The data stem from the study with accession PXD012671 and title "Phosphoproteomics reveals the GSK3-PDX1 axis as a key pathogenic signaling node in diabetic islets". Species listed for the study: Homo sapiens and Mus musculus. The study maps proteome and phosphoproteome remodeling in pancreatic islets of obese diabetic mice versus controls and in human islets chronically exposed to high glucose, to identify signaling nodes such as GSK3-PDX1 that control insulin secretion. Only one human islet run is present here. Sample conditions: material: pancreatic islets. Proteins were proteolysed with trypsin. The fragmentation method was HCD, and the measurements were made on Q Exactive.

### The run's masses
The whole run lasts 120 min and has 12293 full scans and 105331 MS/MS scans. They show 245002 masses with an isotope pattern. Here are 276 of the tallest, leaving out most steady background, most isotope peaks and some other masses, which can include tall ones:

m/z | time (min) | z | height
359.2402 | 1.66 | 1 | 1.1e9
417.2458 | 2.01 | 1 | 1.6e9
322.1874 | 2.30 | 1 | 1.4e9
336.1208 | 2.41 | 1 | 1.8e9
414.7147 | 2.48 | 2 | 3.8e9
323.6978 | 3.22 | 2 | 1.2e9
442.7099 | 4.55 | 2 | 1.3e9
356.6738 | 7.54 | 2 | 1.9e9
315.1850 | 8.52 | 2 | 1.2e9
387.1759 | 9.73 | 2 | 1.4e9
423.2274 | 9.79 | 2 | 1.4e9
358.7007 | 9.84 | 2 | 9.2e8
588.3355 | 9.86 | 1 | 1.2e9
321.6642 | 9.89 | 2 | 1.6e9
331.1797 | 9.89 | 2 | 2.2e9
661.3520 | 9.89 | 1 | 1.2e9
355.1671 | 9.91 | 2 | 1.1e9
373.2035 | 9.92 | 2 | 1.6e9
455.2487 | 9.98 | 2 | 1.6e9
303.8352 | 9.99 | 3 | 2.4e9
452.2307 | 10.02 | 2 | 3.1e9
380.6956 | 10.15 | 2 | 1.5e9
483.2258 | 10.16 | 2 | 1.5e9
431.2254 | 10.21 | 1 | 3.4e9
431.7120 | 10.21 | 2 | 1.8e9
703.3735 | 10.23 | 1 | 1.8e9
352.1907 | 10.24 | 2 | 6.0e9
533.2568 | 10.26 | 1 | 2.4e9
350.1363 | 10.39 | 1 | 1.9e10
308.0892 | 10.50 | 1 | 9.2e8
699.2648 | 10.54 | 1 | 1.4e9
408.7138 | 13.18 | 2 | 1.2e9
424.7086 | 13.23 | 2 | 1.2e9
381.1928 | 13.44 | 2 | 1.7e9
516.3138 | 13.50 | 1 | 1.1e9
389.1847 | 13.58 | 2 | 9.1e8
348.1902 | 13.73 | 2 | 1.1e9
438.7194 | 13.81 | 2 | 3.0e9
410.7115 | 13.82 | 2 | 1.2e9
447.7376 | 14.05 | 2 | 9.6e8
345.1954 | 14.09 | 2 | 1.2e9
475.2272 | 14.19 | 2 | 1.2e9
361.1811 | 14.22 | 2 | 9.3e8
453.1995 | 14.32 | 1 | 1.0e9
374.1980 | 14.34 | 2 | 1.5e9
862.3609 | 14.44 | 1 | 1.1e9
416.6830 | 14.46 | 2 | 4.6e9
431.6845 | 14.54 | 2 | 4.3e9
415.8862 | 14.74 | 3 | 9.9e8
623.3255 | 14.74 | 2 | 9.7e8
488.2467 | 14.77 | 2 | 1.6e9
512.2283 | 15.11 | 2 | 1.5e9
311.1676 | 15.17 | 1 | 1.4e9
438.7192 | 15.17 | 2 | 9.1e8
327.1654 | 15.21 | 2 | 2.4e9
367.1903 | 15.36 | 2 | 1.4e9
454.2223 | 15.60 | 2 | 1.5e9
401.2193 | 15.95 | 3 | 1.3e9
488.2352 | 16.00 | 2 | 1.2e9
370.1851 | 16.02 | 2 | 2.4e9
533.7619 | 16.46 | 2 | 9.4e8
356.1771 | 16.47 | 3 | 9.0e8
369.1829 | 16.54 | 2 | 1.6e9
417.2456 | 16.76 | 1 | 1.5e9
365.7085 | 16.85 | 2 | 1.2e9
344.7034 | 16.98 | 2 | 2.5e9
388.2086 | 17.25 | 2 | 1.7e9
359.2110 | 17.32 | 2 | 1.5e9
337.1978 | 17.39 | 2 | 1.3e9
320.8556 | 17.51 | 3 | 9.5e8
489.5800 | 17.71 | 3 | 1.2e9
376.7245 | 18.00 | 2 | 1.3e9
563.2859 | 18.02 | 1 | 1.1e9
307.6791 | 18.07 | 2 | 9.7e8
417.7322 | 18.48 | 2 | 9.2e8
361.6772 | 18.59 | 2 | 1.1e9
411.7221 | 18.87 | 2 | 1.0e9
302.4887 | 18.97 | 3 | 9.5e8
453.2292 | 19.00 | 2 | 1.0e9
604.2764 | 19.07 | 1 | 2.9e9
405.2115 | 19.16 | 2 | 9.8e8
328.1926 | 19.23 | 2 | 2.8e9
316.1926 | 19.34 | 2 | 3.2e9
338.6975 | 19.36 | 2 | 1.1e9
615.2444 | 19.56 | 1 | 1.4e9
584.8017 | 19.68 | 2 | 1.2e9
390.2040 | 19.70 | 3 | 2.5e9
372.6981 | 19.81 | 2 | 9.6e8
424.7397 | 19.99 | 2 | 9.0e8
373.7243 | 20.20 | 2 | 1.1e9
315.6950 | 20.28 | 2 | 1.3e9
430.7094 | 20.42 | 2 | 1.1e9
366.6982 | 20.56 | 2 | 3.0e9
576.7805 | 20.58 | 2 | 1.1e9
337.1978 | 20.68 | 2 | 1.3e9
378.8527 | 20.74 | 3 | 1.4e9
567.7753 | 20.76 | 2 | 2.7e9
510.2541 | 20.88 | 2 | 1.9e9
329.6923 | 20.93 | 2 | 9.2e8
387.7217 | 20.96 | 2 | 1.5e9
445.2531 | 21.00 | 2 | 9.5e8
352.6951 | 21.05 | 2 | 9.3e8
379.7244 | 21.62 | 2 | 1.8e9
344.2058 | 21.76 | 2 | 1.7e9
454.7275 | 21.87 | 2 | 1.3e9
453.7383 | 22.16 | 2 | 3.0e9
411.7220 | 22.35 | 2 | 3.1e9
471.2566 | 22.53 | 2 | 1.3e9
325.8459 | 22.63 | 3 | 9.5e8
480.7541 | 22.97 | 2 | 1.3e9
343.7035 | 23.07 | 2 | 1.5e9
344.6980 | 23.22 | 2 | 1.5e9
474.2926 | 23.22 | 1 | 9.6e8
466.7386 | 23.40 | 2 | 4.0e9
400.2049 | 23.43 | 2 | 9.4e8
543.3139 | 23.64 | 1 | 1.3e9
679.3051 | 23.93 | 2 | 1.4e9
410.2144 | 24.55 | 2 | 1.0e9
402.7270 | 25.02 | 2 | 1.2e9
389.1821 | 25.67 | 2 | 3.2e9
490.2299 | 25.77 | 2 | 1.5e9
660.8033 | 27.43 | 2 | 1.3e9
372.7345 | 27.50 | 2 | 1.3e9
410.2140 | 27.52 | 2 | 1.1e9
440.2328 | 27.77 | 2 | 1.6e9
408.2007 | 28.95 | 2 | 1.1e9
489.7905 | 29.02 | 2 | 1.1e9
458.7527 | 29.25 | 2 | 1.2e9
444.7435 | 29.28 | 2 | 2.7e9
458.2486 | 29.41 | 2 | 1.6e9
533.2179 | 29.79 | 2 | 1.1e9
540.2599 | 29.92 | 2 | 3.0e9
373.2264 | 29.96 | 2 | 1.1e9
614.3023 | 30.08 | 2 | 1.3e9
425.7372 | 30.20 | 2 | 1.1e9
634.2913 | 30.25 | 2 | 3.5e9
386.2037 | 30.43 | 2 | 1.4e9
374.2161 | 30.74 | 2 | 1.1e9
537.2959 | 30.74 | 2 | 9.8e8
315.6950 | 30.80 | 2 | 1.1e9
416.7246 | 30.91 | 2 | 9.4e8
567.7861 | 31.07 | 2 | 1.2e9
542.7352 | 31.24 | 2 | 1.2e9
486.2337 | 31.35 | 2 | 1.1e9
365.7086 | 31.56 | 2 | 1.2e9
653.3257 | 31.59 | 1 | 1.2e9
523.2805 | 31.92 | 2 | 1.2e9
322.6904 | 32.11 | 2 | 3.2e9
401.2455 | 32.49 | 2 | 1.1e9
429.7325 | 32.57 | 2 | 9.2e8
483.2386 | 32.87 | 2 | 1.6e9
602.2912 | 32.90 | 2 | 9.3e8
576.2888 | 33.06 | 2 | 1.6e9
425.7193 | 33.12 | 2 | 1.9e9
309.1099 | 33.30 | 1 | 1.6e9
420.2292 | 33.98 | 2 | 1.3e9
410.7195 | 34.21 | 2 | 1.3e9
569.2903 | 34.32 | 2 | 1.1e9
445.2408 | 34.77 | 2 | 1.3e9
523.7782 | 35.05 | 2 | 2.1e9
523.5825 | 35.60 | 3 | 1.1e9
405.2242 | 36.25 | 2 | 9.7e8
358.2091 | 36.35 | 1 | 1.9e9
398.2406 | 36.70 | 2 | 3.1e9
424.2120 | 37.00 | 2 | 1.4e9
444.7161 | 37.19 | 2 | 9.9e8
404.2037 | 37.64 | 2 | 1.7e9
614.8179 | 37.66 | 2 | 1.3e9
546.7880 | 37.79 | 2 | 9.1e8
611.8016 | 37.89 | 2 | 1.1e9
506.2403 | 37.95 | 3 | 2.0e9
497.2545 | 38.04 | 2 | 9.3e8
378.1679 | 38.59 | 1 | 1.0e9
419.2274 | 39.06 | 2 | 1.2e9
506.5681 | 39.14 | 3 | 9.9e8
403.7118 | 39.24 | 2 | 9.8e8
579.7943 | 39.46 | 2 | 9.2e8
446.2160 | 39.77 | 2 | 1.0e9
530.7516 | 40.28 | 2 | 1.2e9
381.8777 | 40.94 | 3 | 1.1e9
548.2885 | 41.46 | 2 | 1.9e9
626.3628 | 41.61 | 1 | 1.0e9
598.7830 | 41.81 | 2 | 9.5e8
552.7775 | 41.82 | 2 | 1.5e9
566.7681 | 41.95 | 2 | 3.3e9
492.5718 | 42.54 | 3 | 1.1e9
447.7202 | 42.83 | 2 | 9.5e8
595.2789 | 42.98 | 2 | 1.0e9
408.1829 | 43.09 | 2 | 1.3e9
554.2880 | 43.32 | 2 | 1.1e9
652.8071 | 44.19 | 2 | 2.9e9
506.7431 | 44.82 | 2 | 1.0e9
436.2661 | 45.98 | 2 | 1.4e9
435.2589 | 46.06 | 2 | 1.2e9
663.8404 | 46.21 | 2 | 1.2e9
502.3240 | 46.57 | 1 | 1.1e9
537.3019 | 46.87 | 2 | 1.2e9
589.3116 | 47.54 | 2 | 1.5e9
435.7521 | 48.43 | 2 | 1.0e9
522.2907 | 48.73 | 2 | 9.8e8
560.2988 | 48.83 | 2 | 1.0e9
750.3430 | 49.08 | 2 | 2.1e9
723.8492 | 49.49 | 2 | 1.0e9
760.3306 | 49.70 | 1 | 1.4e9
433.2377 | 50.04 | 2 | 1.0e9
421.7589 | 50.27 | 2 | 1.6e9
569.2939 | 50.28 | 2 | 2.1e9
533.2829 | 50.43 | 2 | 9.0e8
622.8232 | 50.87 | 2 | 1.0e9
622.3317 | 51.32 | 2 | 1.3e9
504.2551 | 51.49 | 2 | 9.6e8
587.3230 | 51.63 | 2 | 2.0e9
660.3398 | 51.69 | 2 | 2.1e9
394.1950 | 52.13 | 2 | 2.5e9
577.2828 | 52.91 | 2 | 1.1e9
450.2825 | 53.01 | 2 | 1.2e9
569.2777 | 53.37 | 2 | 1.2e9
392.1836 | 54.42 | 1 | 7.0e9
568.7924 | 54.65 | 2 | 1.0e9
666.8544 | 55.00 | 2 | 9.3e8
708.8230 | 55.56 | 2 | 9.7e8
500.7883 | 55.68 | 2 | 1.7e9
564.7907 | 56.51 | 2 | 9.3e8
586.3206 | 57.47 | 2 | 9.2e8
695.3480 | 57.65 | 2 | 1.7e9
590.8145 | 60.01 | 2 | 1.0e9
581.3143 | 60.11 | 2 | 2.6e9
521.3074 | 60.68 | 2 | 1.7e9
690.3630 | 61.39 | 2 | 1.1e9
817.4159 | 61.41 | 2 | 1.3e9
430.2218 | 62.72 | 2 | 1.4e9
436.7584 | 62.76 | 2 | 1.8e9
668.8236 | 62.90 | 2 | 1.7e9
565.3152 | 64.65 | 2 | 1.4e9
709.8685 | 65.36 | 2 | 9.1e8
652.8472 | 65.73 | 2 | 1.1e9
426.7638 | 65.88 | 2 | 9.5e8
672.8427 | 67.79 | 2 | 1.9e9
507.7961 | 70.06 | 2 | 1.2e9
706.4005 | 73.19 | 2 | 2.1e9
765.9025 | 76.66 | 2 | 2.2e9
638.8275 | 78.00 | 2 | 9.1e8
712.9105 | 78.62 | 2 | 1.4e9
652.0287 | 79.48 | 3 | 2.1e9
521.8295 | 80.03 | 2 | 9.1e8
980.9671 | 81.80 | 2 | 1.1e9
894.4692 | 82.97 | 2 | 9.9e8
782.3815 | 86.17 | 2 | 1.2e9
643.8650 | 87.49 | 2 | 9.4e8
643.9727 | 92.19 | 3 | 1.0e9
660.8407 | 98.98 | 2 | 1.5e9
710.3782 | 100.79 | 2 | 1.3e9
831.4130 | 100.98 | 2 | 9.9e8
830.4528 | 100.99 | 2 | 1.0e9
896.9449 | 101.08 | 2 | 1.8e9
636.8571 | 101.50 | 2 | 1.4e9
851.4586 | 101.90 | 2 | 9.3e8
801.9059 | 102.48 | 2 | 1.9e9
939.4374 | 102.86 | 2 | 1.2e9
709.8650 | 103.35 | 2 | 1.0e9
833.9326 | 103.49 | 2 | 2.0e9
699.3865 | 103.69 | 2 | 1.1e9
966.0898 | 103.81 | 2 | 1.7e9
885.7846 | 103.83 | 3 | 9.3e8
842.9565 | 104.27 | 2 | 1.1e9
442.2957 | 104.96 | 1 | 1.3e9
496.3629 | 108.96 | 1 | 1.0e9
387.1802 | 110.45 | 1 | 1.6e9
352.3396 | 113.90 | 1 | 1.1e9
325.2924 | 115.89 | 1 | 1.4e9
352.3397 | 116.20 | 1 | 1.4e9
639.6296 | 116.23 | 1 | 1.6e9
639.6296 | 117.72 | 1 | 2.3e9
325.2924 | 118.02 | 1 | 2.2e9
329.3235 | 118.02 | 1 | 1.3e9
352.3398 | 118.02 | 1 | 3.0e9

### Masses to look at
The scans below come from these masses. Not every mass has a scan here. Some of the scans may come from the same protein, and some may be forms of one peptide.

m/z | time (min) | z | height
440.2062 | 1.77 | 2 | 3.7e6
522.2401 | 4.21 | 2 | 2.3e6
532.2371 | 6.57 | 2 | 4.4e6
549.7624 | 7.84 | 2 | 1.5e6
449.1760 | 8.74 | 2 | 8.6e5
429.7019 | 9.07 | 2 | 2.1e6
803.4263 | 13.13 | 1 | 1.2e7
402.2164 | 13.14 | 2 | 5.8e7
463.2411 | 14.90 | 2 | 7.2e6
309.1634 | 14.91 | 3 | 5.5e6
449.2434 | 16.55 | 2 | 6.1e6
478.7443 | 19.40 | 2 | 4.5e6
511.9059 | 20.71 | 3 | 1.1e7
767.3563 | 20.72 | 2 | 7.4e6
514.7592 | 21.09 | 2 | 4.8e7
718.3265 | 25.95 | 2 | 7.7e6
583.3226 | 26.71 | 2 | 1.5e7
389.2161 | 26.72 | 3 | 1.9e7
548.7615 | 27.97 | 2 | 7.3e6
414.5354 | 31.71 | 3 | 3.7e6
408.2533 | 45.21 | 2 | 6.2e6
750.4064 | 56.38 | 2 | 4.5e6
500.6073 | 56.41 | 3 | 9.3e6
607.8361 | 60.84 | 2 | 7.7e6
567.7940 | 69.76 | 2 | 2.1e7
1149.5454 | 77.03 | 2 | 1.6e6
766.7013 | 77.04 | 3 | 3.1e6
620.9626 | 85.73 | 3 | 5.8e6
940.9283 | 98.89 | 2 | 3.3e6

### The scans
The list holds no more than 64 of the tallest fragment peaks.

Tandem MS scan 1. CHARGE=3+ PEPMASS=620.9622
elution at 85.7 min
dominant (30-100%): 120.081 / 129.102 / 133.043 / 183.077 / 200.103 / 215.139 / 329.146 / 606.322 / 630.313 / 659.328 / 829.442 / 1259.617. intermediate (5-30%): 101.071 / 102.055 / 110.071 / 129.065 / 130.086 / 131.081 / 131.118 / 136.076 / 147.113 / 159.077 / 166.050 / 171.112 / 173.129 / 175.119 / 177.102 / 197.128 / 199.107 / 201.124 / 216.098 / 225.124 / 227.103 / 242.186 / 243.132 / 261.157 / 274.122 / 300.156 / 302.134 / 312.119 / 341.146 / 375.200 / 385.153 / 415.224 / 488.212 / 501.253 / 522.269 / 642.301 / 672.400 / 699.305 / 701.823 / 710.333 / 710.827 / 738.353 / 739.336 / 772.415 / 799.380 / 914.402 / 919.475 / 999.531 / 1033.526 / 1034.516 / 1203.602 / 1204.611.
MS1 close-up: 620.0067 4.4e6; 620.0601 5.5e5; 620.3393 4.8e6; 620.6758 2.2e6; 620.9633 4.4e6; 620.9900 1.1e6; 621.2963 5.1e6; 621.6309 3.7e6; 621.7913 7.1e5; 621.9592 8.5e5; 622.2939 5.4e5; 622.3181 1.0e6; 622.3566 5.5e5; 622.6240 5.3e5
Peptide: AQELC[Carbamidomethyl]PENFIHFNNK (0.99)
Fragment assignments: 200.103 = b(2), 183.077 = b(2)-NH3, 133.043 = immonium C(cam), 129.102 = y(1)-H2O, 630.313 = y(10) 2+, 659.328 = y(5), 1259.617 = y(10), 329.146 = b(3), 215.139 = internal-EL-CO, 120.081 = immonium F, 147.113 = y(1), 227.103 = internal-PE, 522.269 = y(4), 225.124 = internal-EL-H2O, 710.333 = y(11) 2+, 375.200 = y(3), 199.107 = internal-PE-CO, 243.132 = internal-EL, 101.071 = immonium Q, 1033.526 = y(8), 110.071 = immonium H, 701.823 = y(11)-NH3 2+, 341.146 = internal-PEN, 261.157 = y(2), 130.086 = y(1)-NH3, 102.055 = immonium E, 274.122 = internal-LC[Carbamidomethyl], 772.415 = y(6), 312.119 = b(3)-NH3, 488.212 = internal-PENF, 919.475 = y(7), 642.301 = y(5)-NH3, 738.353 = internal-PENFIH, 131.081 = y(2) 2+, 699.305 = b(6)

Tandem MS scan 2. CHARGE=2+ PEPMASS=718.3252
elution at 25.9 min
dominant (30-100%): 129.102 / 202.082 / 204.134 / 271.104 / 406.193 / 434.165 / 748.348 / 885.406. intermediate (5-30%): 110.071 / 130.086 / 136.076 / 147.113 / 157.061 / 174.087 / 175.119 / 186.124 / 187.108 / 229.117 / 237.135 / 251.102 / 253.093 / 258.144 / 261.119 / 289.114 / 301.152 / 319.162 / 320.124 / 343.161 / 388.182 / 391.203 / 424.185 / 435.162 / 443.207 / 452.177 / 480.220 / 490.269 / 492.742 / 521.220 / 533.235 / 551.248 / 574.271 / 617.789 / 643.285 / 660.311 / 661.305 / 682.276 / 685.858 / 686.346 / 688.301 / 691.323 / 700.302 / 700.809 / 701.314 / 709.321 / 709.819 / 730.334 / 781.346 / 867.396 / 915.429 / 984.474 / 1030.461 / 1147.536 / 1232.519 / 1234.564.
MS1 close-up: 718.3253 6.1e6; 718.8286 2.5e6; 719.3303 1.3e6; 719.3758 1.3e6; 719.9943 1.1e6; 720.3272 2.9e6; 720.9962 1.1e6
Peptide: QKM[Oxidation]PEDGLSDD[Carbamidomethyl]K (0.20) or QKM[Oxidation]PEDGLDSD[Carbamidomethyl]K (0.05) or QKM[Oxidation]PEDGLSDDK[Carbamidomethyl] (0.05) or HKDGGYSEDKDGK (0.05)
Fragment assignments for the leading candidate: 129.102 = y(1)-H2O, 147.113 = y(1), 319.162 = y(2), 130.086 = y(1)-NH3, 709.321 = precursor-H2O 2+, 691.323 = y(6), 521.220 = y(4), 915.429 = b(8), 301.152 = y(2)-H2O

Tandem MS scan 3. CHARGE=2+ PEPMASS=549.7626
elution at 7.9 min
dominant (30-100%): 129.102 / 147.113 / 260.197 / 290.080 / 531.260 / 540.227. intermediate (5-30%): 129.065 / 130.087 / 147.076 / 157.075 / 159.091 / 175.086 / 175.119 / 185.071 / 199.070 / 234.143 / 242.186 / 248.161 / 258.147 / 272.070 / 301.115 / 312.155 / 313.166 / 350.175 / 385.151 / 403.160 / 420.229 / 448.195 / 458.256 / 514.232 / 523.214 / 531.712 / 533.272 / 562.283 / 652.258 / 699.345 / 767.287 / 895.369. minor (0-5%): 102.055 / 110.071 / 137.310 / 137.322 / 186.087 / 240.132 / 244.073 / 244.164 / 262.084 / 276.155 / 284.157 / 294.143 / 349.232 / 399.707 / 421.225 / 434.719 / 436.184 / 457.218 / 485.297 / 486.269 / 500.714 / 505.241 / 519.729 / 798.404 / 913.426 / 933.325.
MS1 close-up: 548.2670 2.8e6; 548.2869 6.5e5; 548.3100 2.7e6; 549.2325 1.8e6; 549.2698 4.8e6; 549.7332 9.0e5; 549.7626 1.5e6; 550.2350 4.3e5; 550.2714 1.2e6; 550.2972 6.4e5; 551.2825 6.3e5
Peptide: ANDVHSSSGPK (0.99)
Fragment assignments: 129.102 = y(1)-H2O, 147.113 = y(1), 301.115 = b(3), 699.345 = y(7), 130.087 = y(1)-NH3, 562.283 = y(6), 350.175 = y(7) 2+, 110.071 = immonium H, 505.241 = y(10)-H2O 2+, 244.164 = y(2), 913.426 = y(9), 798.404 = y(8), 457.218 = y(9) 2+, 186.087 = b(2), 284.157 = y(3)-NH3, 399.707 = y(8) 2+

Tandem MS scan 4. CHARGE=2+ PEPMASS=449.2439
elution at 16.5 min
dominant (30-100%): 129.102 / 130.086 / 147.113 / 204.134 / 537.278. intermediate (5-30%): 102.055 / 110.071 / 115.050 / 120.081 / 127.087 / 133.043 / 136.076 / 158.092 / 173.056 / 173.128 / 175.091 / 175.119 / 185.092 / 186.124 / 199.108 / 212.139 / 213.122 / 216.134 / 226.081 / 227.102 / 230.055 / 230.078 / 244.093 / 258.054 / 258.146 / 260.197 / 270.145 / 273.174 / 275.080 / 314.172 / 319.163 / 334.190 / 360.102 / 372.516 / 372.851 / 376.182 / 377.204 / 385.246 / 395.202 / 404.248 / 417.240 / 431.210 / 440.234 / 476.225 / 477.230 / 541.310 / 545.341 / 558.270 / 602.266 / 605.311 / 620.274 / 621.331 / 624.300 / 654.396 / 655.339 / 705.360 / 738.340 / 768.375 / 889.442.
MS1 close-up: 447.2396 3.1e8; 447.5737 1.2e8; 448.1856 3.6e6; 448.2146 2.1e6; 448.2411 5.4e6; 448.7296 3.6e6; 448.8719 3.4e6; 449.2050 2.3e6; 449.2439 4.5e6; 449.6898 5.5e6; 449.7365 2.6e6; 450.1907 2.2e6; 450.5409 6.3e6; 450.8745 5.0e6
Peptide: ENLHSGIK (0.99)
Fragment assignments: 129.102 = y(1)-H2O, 147.113 = y(1), 130.086 = y(1)-NH3, 440.234 = precursor-H2O 2+, 110.071 = immonium H, 404.248 = y(4), 541.310 = y(5), 102.055 = a(1), 620.274 = b(6)-H2O, 244.093 = b(2), 226.081 = b(2)-H2O, 258.146 = internal-SGI, 260.197 = y(2), 395.202 = internal-LHSG, 654.396 = y(6), 476.225 = b(4)-H2O
Probable co-eluting peptide: C[Carbamidomethyl]NFTGDGK, charge 2, m/z 449.69; its peaks: 204.134 = y(2), 275.080 = b(2), 319.163 = y(3), 376.182 = y(4), 477.230 = y(5), 624.300 = y(6), 738.340 = y(7)

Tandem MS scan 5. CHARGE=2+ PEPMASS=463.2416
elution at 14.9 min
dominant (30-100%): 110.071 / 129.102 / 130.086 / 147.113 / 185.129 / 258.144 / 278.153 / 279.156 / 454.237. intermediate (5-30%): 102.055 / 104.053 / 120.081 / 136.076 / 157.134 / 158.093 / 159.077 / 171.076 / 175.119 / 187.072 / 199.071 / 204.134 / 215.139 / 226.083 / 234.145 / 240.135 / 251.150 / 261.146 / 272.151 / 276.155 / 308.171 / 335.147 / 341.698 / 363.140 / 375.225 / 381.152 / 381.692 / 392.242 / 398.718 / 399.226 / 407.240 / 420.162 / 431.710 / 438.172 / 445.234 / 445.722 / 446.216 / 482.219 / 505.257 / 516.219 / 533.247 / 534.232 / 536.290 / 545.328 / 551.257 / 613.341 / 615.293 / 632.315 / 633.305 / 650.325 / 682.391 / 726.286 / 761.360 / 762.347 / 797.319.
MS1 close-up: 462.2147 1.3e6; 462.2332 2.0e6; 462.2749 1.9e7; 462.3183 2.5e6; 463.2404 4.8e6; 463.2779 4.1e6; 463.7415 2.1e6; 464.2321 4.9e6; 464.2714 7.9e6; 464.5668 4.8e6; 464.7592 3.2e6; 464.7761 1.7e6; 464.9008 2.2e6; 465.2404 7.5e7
Peptide: ENHGLVEK (0.99)
Fragment assignments: 129.102 = y(1)-H2O, 147.113 = y(1), 130.086 = y(1)-NH3, 110.071 = immonium H, 258.144 = y(2)-H2O, 454.237 = precursor-H2O 2+, 533.247 = b(5)-H2O, 341.698 = y(6) 2+, 276.155 = y(2), 545.328 = y(5), 420.162 = b(4)-H2O, 102.055 = a(1), 551.257 = b(5), 363.140 = b(3)-H2O, 682.391 = y(6), 534.232 = b(5)-NH3, 632.315 = b(6)-H2O, 226.083 = b(2)-H2O, 438.172 = b(4), 398.718 = y(7) 2+, 399.226 = internal-GLVE, 650.325 = b(6), 375.225 = y(3), 381.152 = b(3), 308.171 = internal-HGL, 407.240 = internal-HGLV, 633.305 = b(6)-NH3, 762.347 = b(7)-NH3, 761.360 = b(7)-H2O

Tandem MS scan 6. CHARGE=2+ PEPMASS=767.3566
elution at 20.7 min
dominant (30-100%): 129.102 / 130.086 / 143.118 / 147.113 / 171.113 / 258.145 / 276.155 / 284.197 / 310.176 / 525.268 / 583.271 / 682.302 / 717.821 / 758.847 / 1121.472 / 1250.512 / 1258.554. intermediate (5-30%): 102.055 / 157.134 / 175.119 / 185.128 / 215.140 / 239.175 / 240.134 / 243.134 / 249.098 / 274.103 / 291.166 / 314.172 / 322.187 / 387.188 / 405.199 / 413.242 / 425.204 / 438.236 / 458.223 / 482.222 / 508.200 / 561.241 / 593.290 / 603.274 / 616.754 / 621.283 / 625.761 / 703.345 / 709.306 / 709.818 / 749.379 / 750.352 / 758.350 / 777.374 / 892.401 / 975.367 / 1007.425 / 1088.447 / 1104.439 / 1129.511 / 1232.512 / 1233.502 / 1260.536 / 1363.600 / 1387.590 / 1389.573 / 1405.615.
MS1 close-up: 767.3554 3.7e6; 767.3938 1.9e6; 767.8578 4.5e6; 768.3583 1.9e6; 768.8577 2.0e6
Peptide: VALENDDRSEEEK (0.99)
Fragment assignments: 171.113 = b(2), 682.302 = y(11) 2+, 147.113 = y(1), 717.821 = y(12) 2+, 276.155 = y(2), 129.102 = y(1)-H2O, 258.145 = y(2)-H2O, 1250.512 = y(10), 143.118 = a(2), 1121.472 = y(9), 1258.554 = b(11), 130.086 = y(1)-NH3, 758.847 = precursor-NH3 2+, 284.197 = b(3), 243.134 = internal-LE, 758.350 = precursor-H2O 2+, 1363.600 = y(11), 777.374 = y(6), 892.401 = y(7), 387.188 = y(3)-H2O, 1387.590 = b(12), 185.128 = internal-AL, 625.761 = y(10) 2+, 1129.511 = b(10), 157.134 = internal-AL-CO, 561.241 = y(9) 2+, 215.140 = internal-LE-CO, 1104.439 = y(9)-NH3, 1007.425 = y(8), 405.199 = y(3), 1232.512 = y(10)-H2O, 102.055 = immonium E, 413.242 = b(4), 709.306 = y(12)-NH3 2+, 314.172 = internal-ALE, 616.754 = y(10)-H2O 2+

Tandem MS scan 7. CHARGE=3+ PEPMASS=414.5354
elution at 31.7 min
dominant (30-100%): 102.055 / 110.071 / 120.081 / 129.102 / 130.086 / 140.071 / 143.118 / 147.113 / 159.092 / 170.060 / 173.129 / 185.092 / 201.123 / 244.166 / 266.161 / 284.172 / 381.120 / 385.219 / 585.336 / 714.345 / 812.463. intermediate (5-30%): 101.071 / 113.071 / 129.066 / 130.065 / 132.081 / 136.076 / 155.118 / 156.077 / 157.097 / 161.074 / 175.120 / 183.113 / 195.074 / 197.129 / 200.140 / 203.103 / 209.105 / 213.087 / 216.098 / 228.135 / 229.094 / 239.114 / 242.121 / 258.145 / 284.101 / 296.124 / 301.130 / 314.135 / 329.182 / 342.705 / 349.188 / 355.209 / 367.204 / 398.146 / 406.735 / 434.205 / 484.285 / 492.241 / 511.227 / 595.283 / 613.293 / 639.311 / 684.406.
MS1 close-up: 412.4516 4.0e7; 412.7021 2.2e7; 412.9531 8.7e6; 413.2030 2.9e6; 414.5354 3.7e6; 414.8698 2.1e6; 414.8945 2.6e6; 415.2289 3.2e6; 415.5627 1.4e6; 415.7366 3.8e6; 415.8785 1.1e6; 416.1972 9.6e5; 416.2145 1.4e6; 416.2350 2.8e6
Peptide: WNNITEEAHK (0.99)
Fragment assignments: 129.102 = y(1)-H2O, 159.092 = immonium W, 110.071 = immonium H, 284.172 = y(2), 147.113 = y(1), 714.345 = y(6), 130.086 = y(1)-NH3, 102.055 = immonium E, 266.161 = y(2)-H2O, 613.293 = y(5), 398.146 = b(3)-NH3, 301.130 = b(2), 284.101 = b(2)-NH3, 355.209 = y(3), 595.283 = y(5)-H2O, 329.182 = internal-NIT, 511.227 = b(4)-NH3

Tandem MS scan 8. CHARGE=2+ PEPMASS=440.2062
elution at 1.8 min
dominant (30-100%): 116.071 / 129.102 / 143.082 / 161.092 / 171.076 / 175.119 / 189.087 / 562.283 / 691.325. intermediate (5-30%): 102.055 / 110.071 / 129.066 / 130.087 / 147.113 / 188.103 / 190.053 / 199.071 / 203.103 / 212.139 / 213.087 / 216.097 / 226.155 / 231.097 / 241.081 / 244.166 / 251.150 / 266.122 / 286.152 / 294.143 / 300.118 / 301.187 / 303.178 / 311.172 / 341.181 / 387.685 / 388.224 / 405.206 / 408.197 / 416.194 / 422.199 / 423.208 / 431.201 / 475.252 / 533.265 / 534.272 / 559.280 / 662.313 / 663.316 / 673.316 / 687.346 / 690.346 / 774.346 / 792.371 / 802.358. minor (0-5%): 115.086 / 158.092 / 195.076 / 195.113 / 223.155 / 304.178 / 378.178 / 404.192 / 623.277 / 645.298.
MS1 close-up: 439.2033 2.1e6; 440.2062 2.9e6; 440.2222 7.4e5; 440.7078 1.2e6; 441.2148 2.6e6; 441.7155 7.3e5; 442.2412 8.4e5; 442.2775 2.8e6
Peptide: STESSSGPK (0.99)
Fragment assignments: 691.325 = y(7), 562.283 = y(6), 161.092 = a(2), 189.087 = b(2), 171.076 = b(2)-H2O, 129.102 = y(1)-H2O, 673.316 = y(7)-H2O, 244.166 = y(2), 301.187 = y(3), 431.201 = precursor-H2O 2+, 475.252 = y(5), 102.055 = immonium E, 147.113 = y(1), 203.103 = internal-TE-CO, 213.087 = internal-TE-H2O, 231.097 = internal-TE, 300.118 = b(3)-H2O, 792.371 = y(8), 387.685 = y(8)-H2O 2+, 130.087 = y(1)-NH3, 226.155 = y(2)-H2O

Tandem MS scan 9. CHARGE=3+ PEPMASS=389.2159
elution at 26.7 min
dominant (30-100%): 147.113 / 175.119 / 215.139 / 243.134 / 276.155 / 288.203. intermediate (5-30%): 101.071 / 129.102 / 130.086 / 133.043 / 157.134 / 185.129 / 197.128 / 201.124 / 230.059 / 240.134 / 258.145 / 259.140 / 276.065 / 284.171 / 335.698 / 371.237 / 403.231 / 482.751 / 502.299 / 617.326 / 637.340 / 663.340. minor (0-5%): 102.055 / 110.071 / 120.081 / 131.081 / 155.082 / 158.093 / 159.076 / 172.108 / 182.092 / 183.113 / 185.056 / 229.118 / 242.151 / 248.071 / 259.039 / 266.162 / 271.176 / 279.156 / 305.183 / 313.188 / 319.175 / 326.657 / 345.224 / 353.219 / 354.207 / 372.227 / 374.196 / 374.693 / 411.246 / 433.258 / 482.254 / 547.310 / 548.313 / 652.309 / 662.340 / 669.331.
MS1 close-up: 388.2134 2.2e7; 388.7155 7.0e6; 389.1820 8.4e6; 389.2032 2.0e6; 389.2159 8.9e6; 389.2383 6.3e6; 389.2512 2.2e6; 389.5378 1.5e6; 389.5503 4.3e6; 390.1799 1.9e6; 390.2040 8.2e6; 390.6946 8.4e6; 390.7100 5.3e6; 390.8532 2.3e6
Peptide: ALQALQQEHK (0.99)
Fragment assignments: 147.113 = y(1), 130.086 = y(1)-NH3, 129.102 = y(1)-H2O, 157.134 = a(2), 101.071 = immonium Q, 185.129 = b(2), 482.751 = y(8)-NH3 2+, 284.171 = y(2), 110.071 = immonium H, 482.254 = y(8)-H2O 2+, 102.055 = immonium E, 652.309 = y(5)-NH3, 313.188 = b(3), 266.162 = y(2)-H2O, 669.331 = y(5), 326.657 = y(5)-NH3 2+

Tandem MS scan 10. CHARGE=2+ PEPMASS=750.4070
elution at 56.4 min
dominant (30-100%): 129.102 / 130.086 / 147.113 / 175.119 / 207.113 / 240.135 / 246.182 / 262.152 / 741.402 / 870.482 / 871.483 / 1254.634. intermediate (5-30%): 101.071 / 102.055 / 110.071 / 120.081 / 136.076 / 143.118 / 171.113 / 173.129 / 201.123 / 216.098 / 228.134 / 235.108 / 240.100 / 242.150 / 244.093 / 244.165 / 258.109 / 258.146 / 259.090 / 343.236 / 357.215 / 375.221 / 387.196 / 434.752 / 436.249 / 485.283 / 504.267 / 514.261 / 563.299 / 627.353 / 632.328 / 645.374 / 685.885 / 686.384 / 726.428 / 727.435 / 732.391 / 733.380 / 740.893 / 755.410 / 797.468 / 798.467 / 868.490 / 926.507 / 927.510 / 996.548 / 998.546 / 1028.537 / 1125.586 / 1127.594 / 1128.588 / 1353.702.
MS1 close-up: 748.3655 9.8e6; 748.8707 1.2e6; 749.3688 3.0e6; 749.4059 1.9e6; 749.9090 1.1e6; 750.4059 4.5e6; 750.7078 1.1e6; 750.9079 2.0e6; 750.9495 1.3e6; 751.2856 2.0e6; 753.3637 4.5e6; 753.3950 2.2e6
Peptide: EREVLQLQEEVK (0.98)
Fragment assignments: 147.113 = y(1), 129.102 = y(1)-H2O, 246.182 = y(2), 1254.634 = b(10), 741.402 = precursor-H2O 2+, 130.086 = y(1)-NH3, 755.410 = b(6), 868.490 = b(7), 686.384 = y(11) 2+ 13C, 1125.586 = b(9), 101.071 = immonium Q, 102.055 = a(1), 685.885 = y(11) 2+, 996.548 = b(8), 563.299 = b(9) 2+, 1353.702 = b(11), 504.267 = y(4), 627.353 = b(5), 357.215 = y(3)-H2O, 514.261 = b(4), 387.196 = a(3), 375.221 = y(3), 434.752 = b(7) 2+, 632.328 = y(5)

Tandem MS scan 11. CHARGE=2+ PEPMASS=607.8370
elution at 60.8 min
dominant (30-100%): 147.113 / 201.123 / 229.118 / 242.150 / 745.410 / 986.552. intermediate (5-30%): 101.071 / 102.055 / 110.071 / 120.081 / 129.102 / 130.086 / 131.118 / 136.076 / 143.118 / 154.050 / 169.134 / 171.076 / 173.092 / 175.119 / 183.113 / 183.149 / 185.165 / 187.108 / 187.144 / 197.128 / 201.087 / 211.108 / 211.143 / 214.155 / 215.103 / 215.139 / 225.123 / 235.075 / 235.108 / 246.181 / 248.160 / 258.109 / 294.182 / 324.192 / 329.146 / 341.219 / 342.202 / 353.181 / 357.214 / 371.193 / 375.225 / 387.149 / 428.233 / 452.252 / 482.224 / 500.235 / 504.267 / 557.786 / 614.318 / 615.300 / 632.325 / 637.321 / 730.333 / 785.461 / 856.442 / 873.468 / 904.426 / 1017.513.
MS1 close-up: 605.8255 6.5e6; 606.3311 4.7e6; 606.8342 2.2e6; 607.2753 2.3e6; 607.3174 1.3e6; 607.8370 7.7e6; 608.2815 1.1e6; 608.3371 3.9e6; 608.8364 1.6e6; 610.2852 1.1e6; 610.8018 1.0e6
Against scan 10, this peptide measures about 285.14 Da lighter. The peaks in common include scan 10's y(1), y(2), y(3), y(4) and y(5). Shifted by that mass: scan 10's b(4) to 229.118 (b(2) here).
Peptide: EVLQLQEEVK (0.99)
Fragment assignments: 201.123 = a(2), 745.410 = y(6), 229.118 = b(2), 242.150 = internal-LQ, 147.113 = y(1), 986.552 = y(8), 129.102 = y(1)-H2O, 856.442 = y(7)-NH3, 873.468 = y(7), 632.325 = y(5), 130.086 = y(1)-NH3, 324.192 = b(3)-H2O, 246.181 = y(2), 504.267 = y(4), 211.108 = b(2)-H2O, 258.109 = internal-QE, 101.071 = immonium Q, 615.300 = y(5)-NH3, 428.233 = y(7)-H2O 2+, 102.055 = a(1), 375.225 = y(3), 387.149 = internal-QEE, 341.219 = internal-VLQ, 452.252 = b(4)-H2O, 614.318 = y(5)-H2O, 371.193 = internal-LQE, 500.235 = internal-LQEE, 214.155 = internal-LQ-CO, 353.181 = internal-LQE-H2O, 357.214 = y(3)-H2O, 342.202 = b(3)

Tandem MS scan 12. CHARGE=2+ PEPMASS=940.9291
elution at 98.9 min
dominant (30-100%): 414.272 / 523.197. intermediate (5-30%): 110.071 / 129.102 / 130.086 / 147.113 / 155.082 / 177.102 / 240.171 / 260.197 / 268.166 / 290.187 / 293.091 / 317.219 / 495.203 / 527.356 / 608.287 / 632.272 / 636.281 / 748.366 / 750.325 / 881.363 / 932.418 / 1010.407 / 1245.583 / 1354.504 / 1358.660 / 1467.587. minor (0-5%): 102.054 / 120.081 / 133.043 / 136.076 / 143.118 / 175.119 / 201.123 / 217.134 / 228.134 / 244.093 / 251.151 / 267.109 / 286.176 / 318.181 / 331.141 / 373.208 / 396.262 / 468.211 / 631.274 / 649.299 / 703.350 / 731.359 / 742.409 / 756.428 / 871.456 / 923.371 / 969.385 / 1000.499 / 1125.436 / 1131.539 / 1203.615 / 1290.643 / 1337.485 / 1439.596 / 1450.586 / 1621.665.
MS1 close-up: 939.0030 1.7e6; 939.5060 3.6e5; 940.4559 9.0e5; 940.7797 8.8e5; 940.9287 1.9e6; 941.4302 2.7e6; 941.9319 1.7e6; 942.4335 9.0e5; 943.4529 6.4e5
Peptide: C[Pyro-carbamidomethyl]LEHLNMEDNDIPGIK (0.70)
Fragment assignments: 414.272 = y(4), 523.197 = b(4), 1354.504 = b(11), 495.203 = a(4), 110.071 = immonium H, 527.356 = y(5), 636.281 = b(5), 750.325 = b(6), 268.166 = internal-IPG, 1467.587 = b(12), 147.113 = y(1), 155.082 = internal-PG, 1245.583 = y(11), 129.102 = y(1)-H2O, 748.366 = y(13) 2+, 130.086 = y(1)-NH3, 1358.660 = y(12), 260.197 = y(2), 608.287 = a(5), 317.219 = y(3), 881.363 = b(7), 1010.407 = b(8), 932.418 = precursor-NH3 2+, 1131.539 = y(10), 1000.499 = y(9), 756.428 = y(7), 1337.485 = b(11)-NH3, 1125.436 = b(9), 871.456 = y(8), 396.262 = y(4)-H2O, 251.151 = internal-HL, 228.134 = internal-LN, 1439.596 = a(12), 267.109 = internal-EH, 102.054 = immonium E, 1621.665 = b(14)

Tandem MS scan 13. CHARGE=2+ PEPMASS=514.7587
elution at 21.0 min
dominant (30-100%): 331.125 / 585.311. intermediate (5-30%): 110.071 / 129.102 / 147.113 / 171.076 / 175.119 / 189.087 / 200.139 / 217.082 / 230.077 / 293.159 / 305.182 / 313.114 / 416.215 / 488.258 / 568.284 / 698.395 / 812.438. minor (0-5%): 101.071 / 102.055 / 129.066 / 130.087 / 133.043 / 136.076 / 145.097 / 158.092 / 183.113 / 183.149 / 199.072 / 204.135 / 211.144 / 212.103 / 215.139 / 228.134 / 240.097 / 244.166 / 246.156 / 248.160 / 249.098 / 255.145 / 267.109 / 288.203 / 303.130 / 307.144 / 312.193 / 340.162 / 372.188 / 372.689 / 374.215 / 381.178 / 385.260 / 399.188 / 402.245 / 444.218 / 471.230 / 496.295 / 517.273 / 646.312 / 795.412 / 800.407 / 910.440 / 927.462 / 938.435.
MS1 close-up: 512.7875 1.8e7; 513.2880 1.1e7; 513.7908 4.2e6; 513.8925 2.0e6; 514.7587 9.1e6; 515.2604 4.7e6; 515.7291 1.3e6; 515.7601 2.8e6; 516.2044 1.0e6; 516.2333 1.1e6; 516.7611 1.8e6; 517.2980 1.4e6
Peptide: TDNLPNQAR (0.99)
Fragment assignments: 585.311 = y(5), 331.125 = b(3), 217.082 = b(2), 175.119 = y(1), 812.438 = y(7), 200.139 = internal-NL-CO, 189.087 = a(2), 698.395 = y(6), 488.258 = y(4), 293.159 = y(5) 2+, 230.077 = internal-DN, 568.284 = y(5)-NH3, 313.114 = b(3)-H2O, 340.162 = internal-PNQ, 246.156 = y(2), 303.130 = a(3), 228.134 = internal-NL, 158.092 = y(1)-NH3, 212.103 = internal-PN, 795.412 = y(7)-NH3, 211.144 = internal-LP, 374.215 = y(3), 910.440 = y(8)-NH3, 927.462 = y(8), 101.071 = immonium Q, 183.149 = internal-LP-CO, 199.072 = b(2)-H2O, 471.230 = y(4)-NH3

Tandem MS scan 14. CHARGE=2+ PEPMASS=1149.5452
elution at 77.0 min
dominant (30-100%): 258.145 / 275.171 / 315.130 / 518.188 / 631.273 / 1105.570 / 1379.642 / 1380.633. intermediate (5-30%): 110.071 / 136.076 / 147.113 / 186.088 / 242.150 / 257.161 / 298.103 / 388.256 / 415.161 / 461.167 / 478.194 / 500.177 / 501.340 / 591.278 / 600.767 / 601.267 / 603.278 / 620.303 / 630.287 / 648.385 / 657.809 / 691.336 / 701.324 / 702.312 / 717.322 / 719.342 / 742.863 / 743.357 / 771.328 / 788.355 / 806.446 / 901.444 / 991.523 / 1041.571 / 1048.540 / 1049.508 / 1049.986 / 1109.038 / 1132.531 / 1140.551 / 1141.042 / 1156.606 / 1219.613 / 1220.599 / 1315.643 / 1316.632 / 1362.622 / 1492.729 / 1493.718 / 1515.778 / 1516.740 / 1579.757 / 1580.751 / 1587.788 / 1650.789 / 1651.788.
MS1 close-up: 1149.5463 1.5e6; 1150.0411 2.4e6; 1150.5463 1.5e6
Peptide: QGEYGLASIC[Carbamidomethyl]NGGGGASAM[Oxidation]LIQK (0.99)
Fragment assignments: 518.188 = b(5)-NH3, 631.273 = b(6)-NH3, 315.130 = b(3), 1105.570 = y(12), 275.171 = y(2), 258.145 = y(2)-NH3, 1379.642 = y(14), 1580.751 = y(16) 13C, 702.312 = b(7)-NH3, 136.076 = immonium Y, 388.256 = y(3), 257.161 = y(2)-H2O, 501.340 = y(4), 1141.042 = precursor-NH3 2+, 1651.788 = y(17) 13C, 788.355 = b(8)-H2O, 461.167 = b(4)-NH3, 1579.757 = y(16), 147.113 = y(1), 806.446 = y(7), 1041.571 = y(12)-CH4SO, 1315.643 = y(14)-CH4SO, 1048.540 = y(11), 1219.613 = y(13), 719.342 = b(7), 701.324 = b(7)-H2O, 242.150 = internal-IQ, 1650.789 = y(17), 901.444 = b(9)-H2O, 1140.551 = precursor-H2O 2+, 186.088 = b(2), 478.194 = b(4), 991.523 = y(10), 630.287 = b(6)-H2O, 298.103 = b(3)-NH3, 1492.729 = y(15), 1362.622 = y(14)-NH3

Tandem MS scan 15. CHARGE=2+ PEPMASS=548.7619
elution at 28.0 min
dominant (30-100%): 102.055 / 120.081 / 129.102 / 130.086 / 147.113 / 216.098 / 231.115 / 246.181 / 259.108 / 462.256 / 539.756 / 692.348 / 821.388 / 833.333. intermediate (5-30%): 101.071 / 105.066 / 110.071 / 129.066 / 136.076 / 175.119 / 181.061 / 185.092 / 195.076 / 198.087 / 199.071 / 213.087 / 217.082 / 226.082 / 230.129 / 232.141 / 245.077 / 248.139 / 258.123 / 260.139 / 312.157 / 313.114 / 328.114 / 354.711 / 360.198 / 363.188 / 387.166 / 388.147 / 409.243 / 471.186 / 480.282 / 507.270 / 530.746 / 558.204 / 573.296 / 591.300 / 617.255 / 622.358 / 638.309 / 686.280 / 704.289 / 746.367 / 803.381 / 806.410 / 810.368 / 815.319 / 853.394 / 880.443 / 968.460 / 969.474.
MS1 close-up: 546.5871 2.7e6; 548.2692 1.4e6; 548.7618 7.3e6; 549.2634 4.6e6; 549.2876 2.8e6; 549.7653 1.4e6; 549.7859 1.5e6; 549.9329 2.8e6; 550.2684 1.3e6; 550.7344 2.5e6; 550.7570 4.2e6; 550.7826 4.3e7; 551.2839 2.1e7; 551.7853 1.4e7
Peptide: QFETESEVK (0.99)
Fragment assignments: 129.102 = y(1)-H2O, 147.113 = y(1), 539.756 = precursor-H2O 2+, 246.181 = y(2), 102.055 = immonium E, 692.348 = y(6), 130.086 = y(1)-NH3, 462.256 = y(4), 120.081 = immonium F, 821.388 = y(7), 833.333 = b(7)-H2O, 259.108 = b(2)-NH3, 591.300 = y(5), 217.082 = internal-ES, 248.139 = a(2), 199.071 = internal-ES-H2O, 803.381 = y(7)-H2O, 258.123 = b(2)-H2O, 101.071 = a(1), 617.255 = b(5)-H2O, 388.147 = b(3)-NH3, 968.460 = y(8), 387.166 = b(3)-H2O, 704.289 = b(6)-H2O

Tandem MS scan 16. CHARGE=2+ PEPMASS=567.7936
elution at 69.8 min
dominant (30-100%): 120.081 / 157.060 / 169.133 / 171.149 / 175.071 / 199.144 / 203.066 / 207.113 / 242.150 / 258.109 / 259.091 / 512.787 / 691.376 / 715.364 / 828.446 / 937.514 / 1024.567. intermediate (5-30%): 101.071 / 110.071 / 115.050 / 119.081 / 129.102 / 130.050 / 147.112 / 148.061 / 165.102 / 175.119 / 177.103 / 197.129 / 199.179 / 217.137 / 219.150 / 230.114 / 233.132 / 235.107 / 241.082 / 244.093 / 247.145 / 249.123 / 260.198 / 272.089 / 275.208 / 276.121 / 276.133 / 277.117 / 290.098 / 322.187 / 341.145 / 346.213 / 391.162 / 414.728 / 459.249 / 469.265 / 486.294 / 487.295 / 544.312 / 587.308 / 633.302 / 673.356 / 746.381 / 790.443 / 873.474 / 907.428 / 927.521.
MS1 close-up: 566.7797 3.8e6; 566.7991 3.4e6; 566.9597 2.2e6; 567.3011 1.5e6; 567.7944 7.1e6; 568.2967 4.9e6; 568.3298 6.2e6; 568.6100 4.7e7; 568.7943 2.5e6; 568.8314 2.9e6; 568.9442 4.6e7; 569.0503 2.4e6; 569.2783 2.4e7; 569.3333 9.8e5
Peptide: FQSAAIGALQE (0.70)
Fragment assignments: 120.081 = immonium F, 258.109 = y(2)-H2O, 259.091 = y(2)-NH3, 148.061 = y(1), 101.071 = immonium Q, 276.133 = b(2), 276.121 = y(2), 130.050 = y(1)-H2O, 746.381 = b(8)

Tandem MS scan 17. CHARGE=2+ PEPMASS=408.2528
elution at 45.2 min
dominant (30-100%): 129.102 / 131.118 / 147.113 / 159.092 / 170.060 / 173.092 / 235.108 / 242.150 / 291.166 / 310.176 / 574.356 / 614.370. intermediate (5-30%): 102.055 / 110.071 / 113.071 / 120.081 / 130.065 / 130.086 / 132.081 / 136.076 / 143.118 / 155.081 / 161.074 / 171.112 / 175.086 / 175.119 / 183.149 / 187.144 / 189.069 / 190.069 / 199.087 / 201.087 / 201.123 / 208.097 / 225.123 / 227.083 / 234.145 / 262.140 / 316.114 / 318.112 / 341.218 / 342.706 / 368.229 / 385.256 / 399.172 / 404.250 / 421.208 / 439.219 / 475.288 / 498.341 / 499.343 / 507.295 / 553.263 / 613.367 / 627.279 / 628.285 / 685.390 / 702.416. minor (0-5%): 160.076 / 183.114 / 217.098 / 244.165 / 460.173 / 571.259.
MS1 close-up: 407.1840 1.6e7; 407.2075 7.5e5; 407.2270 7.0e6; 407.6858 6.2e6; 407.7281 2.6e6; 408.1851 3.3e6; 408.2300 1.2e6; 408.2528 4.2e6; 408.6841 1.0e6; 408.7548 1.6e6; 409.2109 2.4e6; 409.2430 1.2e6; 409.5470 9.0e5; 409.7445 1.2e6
Peptide: LQVALGSK (0.99)
Fragment assignments: 574.356 = y(6), 129.102 = y(1)-H2O, 147.113 = y(1), 242.150 = b(2), 291.166 = y(3), 475.288 = y(5), 130.086 = y(1)-NH3, 404.250 = y(4), 685.390 = y(7)-NH3, 225.123 = b(2)-NH3, 234.145 = y(2), 342.706 = y(7)-H2O 2+, 702.416 = y(7), 341.218 = b(3)
Probable co-eluting peptide: AEDLPLR, charge 2, m/z 407.23; its peaks: 175.119 = y(1), 201.087 = b(2), 316.114 = b(3), 385.256 = y(3), 498.341 = y(4), 613.367 = y(5)

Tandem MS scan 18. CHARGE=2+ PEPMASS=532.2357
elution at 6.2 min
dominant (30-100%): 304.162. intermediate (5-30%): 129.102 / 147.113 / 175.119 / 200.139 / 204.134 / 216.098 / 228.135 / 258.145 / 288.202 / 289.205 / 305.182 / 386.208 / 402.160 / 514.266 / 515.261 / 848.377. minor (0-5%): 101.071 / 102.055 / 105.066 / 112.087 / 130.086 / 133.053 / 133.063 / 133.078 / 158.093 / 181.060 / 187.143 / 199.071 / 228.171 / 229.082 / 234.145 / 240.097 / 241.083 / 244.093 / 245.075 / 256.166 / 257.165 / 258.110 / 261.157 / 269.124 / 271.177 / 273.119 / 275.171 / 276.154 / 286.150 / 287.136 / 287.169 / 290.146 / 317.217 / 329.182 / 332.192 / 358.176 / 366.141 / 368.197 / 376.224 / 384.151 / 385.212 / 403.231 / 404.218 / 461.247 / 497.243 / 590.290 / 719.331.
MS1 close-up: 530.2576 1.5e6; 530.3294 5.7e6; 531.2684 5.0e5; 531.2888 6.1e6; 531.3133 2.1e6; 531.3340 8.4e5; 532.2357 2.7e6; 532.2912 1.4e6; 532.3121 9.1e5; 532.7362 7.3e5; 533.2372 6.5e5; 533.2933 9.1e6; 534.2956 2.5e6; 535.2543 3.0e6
Peptide: SQEEEGTQR (0.99)
Fragment assignments: 175.119 = y(1), 216.098 = b(2), 848.377 = y(7), 719.331 = y(6), 287.136 = y(5)-NH3 2+, 461.247 = y(4), 158.093 = y(1)-NH3, 590.290 = y(5), 286.150 = y(2)-NH3, 112.087 = immonium R-NH3, 102.055 = immonium E, 101.071 = immonium Q, 199.071 = b(2)-NH3

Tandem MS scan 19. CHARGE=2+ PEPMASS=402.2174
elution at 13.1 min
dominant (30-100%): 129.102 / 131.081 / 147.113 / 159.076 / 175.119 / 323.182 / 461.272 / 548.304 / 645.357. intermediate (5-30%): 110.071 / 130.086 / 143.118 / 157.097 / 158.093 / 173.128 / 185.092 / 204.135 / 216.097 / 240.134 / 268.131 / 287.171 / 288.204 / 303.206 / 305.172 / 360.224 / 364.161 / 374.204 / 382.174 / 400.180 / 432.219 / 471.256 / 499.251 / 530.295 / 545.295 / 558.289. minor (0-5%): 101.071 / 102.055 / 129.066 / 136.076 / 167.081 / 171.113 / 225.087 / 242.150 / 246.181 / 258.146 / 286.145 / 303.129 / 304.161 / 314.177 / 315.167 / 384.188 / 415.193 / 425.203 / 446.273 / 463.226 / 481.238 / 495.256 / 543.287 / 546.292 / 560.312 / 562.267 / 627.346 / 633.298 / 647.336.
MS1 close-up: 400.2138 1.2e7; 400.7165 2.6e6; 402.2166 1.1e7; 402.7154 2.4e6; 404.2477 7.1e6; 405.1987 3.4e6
Peptide: SAPSTGGVK (0.99)
Fragment assignments: 323.182 = y(7) 2+, 131.081 = a(2), 548.304 = y(6), 645.357 = y(7), 129.102 = y(1)-H2O, 461.272 = y(5), 147.113 = y(1), 159.076 = b(2), 130.086 = y(1)-NH3, 157.097 = internal-GV, 185.092 = internal-PS, 360.224 = y(4), 499.251 = internal-PSTGGV, 303.206 = y(3), 400.180 = internal-PSTGG, 530.295 = y(6)-H2O, 216.097 = internal-TGG, 315.167 = internal-TGGV, 314.177 = y(7)-H2O 2+, 246.181 = y(2), 303.129 = internal-STGG, 167.081 = internal-PS-H2O, 627.346 = y(7)-H2O

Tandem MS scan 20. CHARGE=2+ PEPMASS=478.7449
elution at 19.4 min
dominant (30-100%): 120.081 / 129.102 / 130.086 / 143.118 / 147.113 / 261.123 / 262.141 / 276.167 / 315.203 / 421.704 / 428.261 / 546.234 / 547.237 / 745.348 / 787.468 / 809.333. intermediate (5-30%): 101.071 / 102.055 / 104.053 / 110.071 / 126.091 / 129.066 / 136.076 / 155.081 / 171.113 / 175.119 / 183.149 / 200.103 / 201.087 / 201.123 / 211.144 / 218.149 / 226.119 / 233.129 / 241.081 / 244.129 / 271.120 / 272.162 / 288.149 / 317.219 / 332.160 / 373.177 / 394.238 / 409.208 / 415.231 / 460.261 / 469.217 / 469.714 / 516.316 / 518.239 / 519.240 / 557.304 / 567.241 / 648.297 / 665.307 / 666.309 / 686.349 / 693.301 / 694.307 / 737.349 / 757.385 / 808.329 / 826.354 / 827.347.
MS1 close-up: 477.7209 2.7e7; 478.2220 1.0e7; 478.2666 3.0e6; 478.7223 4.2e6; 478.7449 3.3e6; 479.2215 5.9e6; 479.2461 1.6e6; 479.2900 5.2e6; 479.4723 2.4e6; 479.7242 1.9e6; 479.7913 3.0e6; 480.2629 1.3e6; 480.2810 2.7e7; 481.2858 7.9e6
Peptide: AGAAEEPGVR (0.90)
Fragment assignments: 428.261 = y(4), 200.103 = b(3), 757.385 = y(7), 686.349 = y(6), 129.066 = b(2), 175.119 = y(1), 557.304 = y(5), 101.071 = a(2), 102.055 = immonium E

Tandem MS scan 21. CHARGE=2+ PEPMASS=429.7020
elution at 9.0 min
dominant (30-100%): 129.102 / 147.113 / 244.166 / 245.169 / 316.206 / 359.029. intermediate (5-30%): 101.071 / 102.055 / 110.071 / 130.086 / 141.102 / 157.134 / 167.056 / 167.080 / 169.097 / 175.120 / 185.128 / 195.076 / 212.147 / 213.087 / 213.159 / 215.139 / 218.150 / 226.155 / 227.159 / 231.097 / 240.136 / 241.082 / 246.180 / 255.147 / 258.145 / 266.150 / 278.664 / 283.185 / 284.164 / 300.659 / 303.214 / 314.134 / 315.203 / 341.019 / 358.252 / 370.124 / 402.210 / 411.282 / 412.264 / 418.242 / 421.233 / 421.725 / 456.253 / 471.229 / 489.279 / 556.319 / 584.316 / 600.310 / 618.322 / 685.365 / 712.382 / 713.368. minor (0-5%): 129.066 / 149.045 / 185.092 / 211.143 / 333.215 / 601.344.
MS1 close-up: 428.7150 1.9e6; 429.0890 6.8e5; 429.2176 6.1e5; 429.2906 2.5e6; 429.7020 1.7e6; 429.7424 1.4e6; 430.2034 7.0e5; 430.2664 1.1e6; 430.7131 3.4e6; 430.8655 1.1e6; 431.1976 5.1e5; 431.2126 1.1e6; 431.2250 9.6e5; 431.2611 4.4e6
Peptide: [Gln->pyro-Glu]-QEEADRK (0.99)
Fragment assignments: 129.102 = y(1)-H2O, 147.113 = y(1), 130.086 = y(1)-NH3, 303.214 = y(2), 102.055 = immonium E, 241.082 = b(2), 489.279 = y(4), 300.659 = y(5)-H2O 2+, 213.087 = a(2), 101.071 = immonium Q, 418.242 = y(3), 618.322 = y(5), 600.310 = y(5)-H2O, 370.124 = b(3)

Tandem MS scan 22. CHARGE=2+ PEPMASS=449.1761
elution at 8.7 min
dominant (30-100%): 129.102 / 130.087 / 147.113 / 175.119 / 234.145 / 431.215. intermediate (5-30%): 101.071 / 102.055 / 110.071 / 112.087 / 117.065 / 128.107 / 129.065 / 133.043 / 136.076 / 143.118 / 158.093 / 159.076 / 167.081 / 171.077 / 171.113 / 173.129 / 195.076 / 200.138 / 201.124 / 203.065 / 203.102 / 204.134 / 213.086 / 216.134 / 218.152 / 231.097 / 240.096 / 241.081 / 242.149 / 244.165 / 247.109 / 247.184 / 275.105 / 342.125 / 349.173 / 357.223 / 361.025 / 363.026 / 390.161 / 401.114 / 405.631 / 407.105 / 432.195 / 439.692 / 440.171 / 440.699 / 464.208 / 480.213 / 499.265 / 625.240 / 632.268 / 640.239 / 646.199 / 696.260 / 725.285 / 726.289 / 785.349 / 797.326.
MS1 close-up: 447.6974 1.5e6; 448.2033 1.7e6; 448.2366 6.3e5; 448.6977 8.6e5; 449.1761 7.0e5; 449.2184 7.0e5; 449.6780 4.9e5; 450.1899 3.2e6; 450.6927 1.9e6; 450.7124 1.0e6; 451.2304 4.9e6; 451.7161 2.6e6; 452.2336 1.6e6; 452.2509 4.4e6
Peptide: QEC[Carbamidomethyl]MDSK (0.99)
Fragment assignments: 129.102 = y(1)-H2O, 234.145 = y(2), 147.113 = y(1), 130.087 = y(1)-NH3, 133.043 = immonium C(cam), 349.173 = y(3), 640.239 = y(5), 646.199 = b(5)-H2O, 401.114 = b(3)-NH3, 480.213 = y(4), 440.171 = precursor-H2O 2+, 102.055 = immonium E, 216.134 = y(2)-H2O, 240.096 = b(2)-H2O, 241.081 = b(2)-NH3, 101.071 = a(1), 407.105 = internal-C[Carbamidomethyl]MD

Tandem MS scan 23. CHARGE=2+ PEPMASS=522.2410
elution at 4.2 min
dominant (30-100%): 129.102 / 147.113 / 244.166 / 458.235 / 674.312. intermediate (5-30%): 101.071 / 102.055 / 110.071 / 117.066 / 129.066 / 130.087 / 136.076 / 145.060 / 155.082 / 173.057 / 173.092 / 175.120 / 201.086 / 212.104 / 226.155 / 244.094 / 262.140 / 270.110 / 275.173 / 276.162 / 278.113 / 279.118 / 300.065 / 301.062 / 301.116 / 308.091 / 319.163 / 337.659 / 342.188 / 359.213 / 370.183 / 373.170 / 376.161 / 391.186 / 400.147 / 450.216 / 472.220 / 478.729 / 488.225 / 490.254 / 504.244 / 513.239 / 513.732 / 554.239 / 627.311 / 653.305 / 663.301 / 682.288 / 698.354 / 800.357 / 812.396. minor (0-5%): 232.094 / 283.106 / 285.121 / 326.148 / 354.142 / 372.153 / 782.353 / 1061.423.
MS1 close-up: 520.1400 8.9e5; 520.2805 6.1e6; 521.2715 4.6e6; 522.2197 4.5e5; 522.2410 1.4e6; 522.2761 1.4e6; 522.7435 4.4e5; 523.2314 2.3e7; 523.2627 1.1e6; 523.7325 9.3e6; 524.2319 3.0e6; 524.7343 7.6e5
Peptide: SGSNAHVEDK (0.99)
Fragment assignments: 147.113 = y(1), 129.102 = y(1)-H2O, 262.140 = y(2), 130.087 = y(1)-NH3, 102.055 = immonium E, 627.311 = y(5), 145.060 = b(2), 490.254 = y(4), 373.170 = y(3)-H2O, 513.732 = precursor-NH3 2+, 450.216 = y(8) 2+, 400.147 = b(5)-NH3, 110.071 = immonium H, 478.729 = y(9) 2+, 698.354 = y(6), 391.186 = y(3), 554.239 = b(6), 812.396 = y(7), 117.066 = a(2), 653.305 = b(7), 513.239 = precursor-H2O 2+, 782.353 = b(8), 232.094 = b(3)

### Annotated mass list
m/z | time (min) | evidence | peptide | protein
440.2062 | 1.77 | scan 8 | STESSSGPK | ATXN2
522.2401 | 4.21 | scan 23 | SGSNAHVEDK | MYO5C
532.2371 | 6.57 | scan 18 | SQEEEGTQR | MYO5C
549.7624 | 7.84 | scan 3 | ANDVHSSSGPK | MYO5C
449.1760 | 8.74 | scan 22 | QEC[Carbamidomethyl]MDSK | HSF1
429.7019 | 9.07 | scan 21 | [Gln->pyro-Glu]-QEEADRK | CALD1
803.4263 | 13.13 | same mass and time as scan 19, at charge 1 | SAPSTGGVK | H3-3A (or a close relative)
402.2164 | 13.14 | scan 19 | SAPSTGGVK | H3-3A (or a close relative)
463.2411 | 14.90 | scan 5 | ENHGLVEK | MYO5C
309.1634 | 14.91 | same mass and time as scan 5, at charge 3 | ENHGLVEK | MYO5C
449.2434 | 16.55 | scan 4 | ENLHSGIK | DDX60
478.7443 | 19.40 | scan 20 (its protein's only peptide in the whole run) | AGAAEEPGVR | C2CD2L (rests on one peptide)
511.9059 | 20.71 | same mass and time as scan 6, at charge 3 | VALENDDRSEEEK | ATXN2
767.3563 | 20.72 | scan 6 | VALENDDRSEEEK | ATXN2
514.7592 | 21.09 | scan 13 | TDNLPNQAR | PTBP3
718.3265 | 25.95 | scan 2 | QKM[Oxidation]PEDGLSDD[Carbamidomethyl]K (only a guess) | CALD1, if the peptide is right
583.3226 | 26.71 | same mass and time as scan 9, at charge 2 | ALQALQQEHK | VPS25
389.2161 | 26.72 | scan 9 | ALQALQQEHK | VPS25
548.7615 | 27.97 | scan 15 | QFETESEVK | MYO5C
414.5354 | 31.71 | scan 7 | WNNITEEAHK | DDX60
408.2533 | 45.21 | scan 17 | LQVALGSK | TLR3
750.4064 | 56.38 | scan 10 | EREVLQLQEEVK | MRPS26
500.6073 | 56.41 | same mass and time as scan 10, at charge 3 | EREVLQLQEEVK | MRPS26
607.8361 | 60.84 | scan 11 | EVLQLQEEVK | MRPS26
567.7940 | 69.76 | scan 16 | FQSAAIGALQE (uncertain) | H3-3A (or a close relative), if the peptide is right
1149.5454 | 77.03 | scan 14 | QGEYGLASIC[Carbamidomethyl]NGGGGASAM[Oxidation]LIQK | ACAT1
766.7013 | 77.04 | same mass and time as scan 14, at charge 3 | QGEYGLASIC[Carbamidomethyl]NGGGGASAM[Oxidation]LIQK | ACAT1
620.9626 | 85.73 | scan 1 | AQELC[Carbamidomethyl]PENFIHFNNK | DDX60
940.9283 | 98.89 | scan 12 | C[Pyro-carbamidomethyl]LEHLNMEDNDIPGIK (uncertain) | TLR3, if the peptide is right

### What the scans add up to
- Scans 1, 4 and 7: 3 peptides of Probable ATP-dependent RNA helicase DDX60 (DDX60, Q8IY21). These scans cover residues 235-244, 614-621 and 1047-1061 of its 1712 residues.
- Scans 3, 5, 15, 18 and 23: 5 peptides of Unconventional myosin-Vc (MYO5C, Q9NQX4). These scans cover residues 184-193, 904-911, 1253-1261, 1295-1303 and 1348-1358 of its 1742 residues.
- Scans 6 and 8: 2 peptides of Ataxin-2 (ATXN2, Q99700). These scans cover residues 312-320 and 458-470 of its 1313 residues.
- Scans 10 and 11: 2 peptides of Small ribosomal subunit protein mS26 (MRPS26, Q9BYN8). These scans cover residues 154-165 of its 205 residues.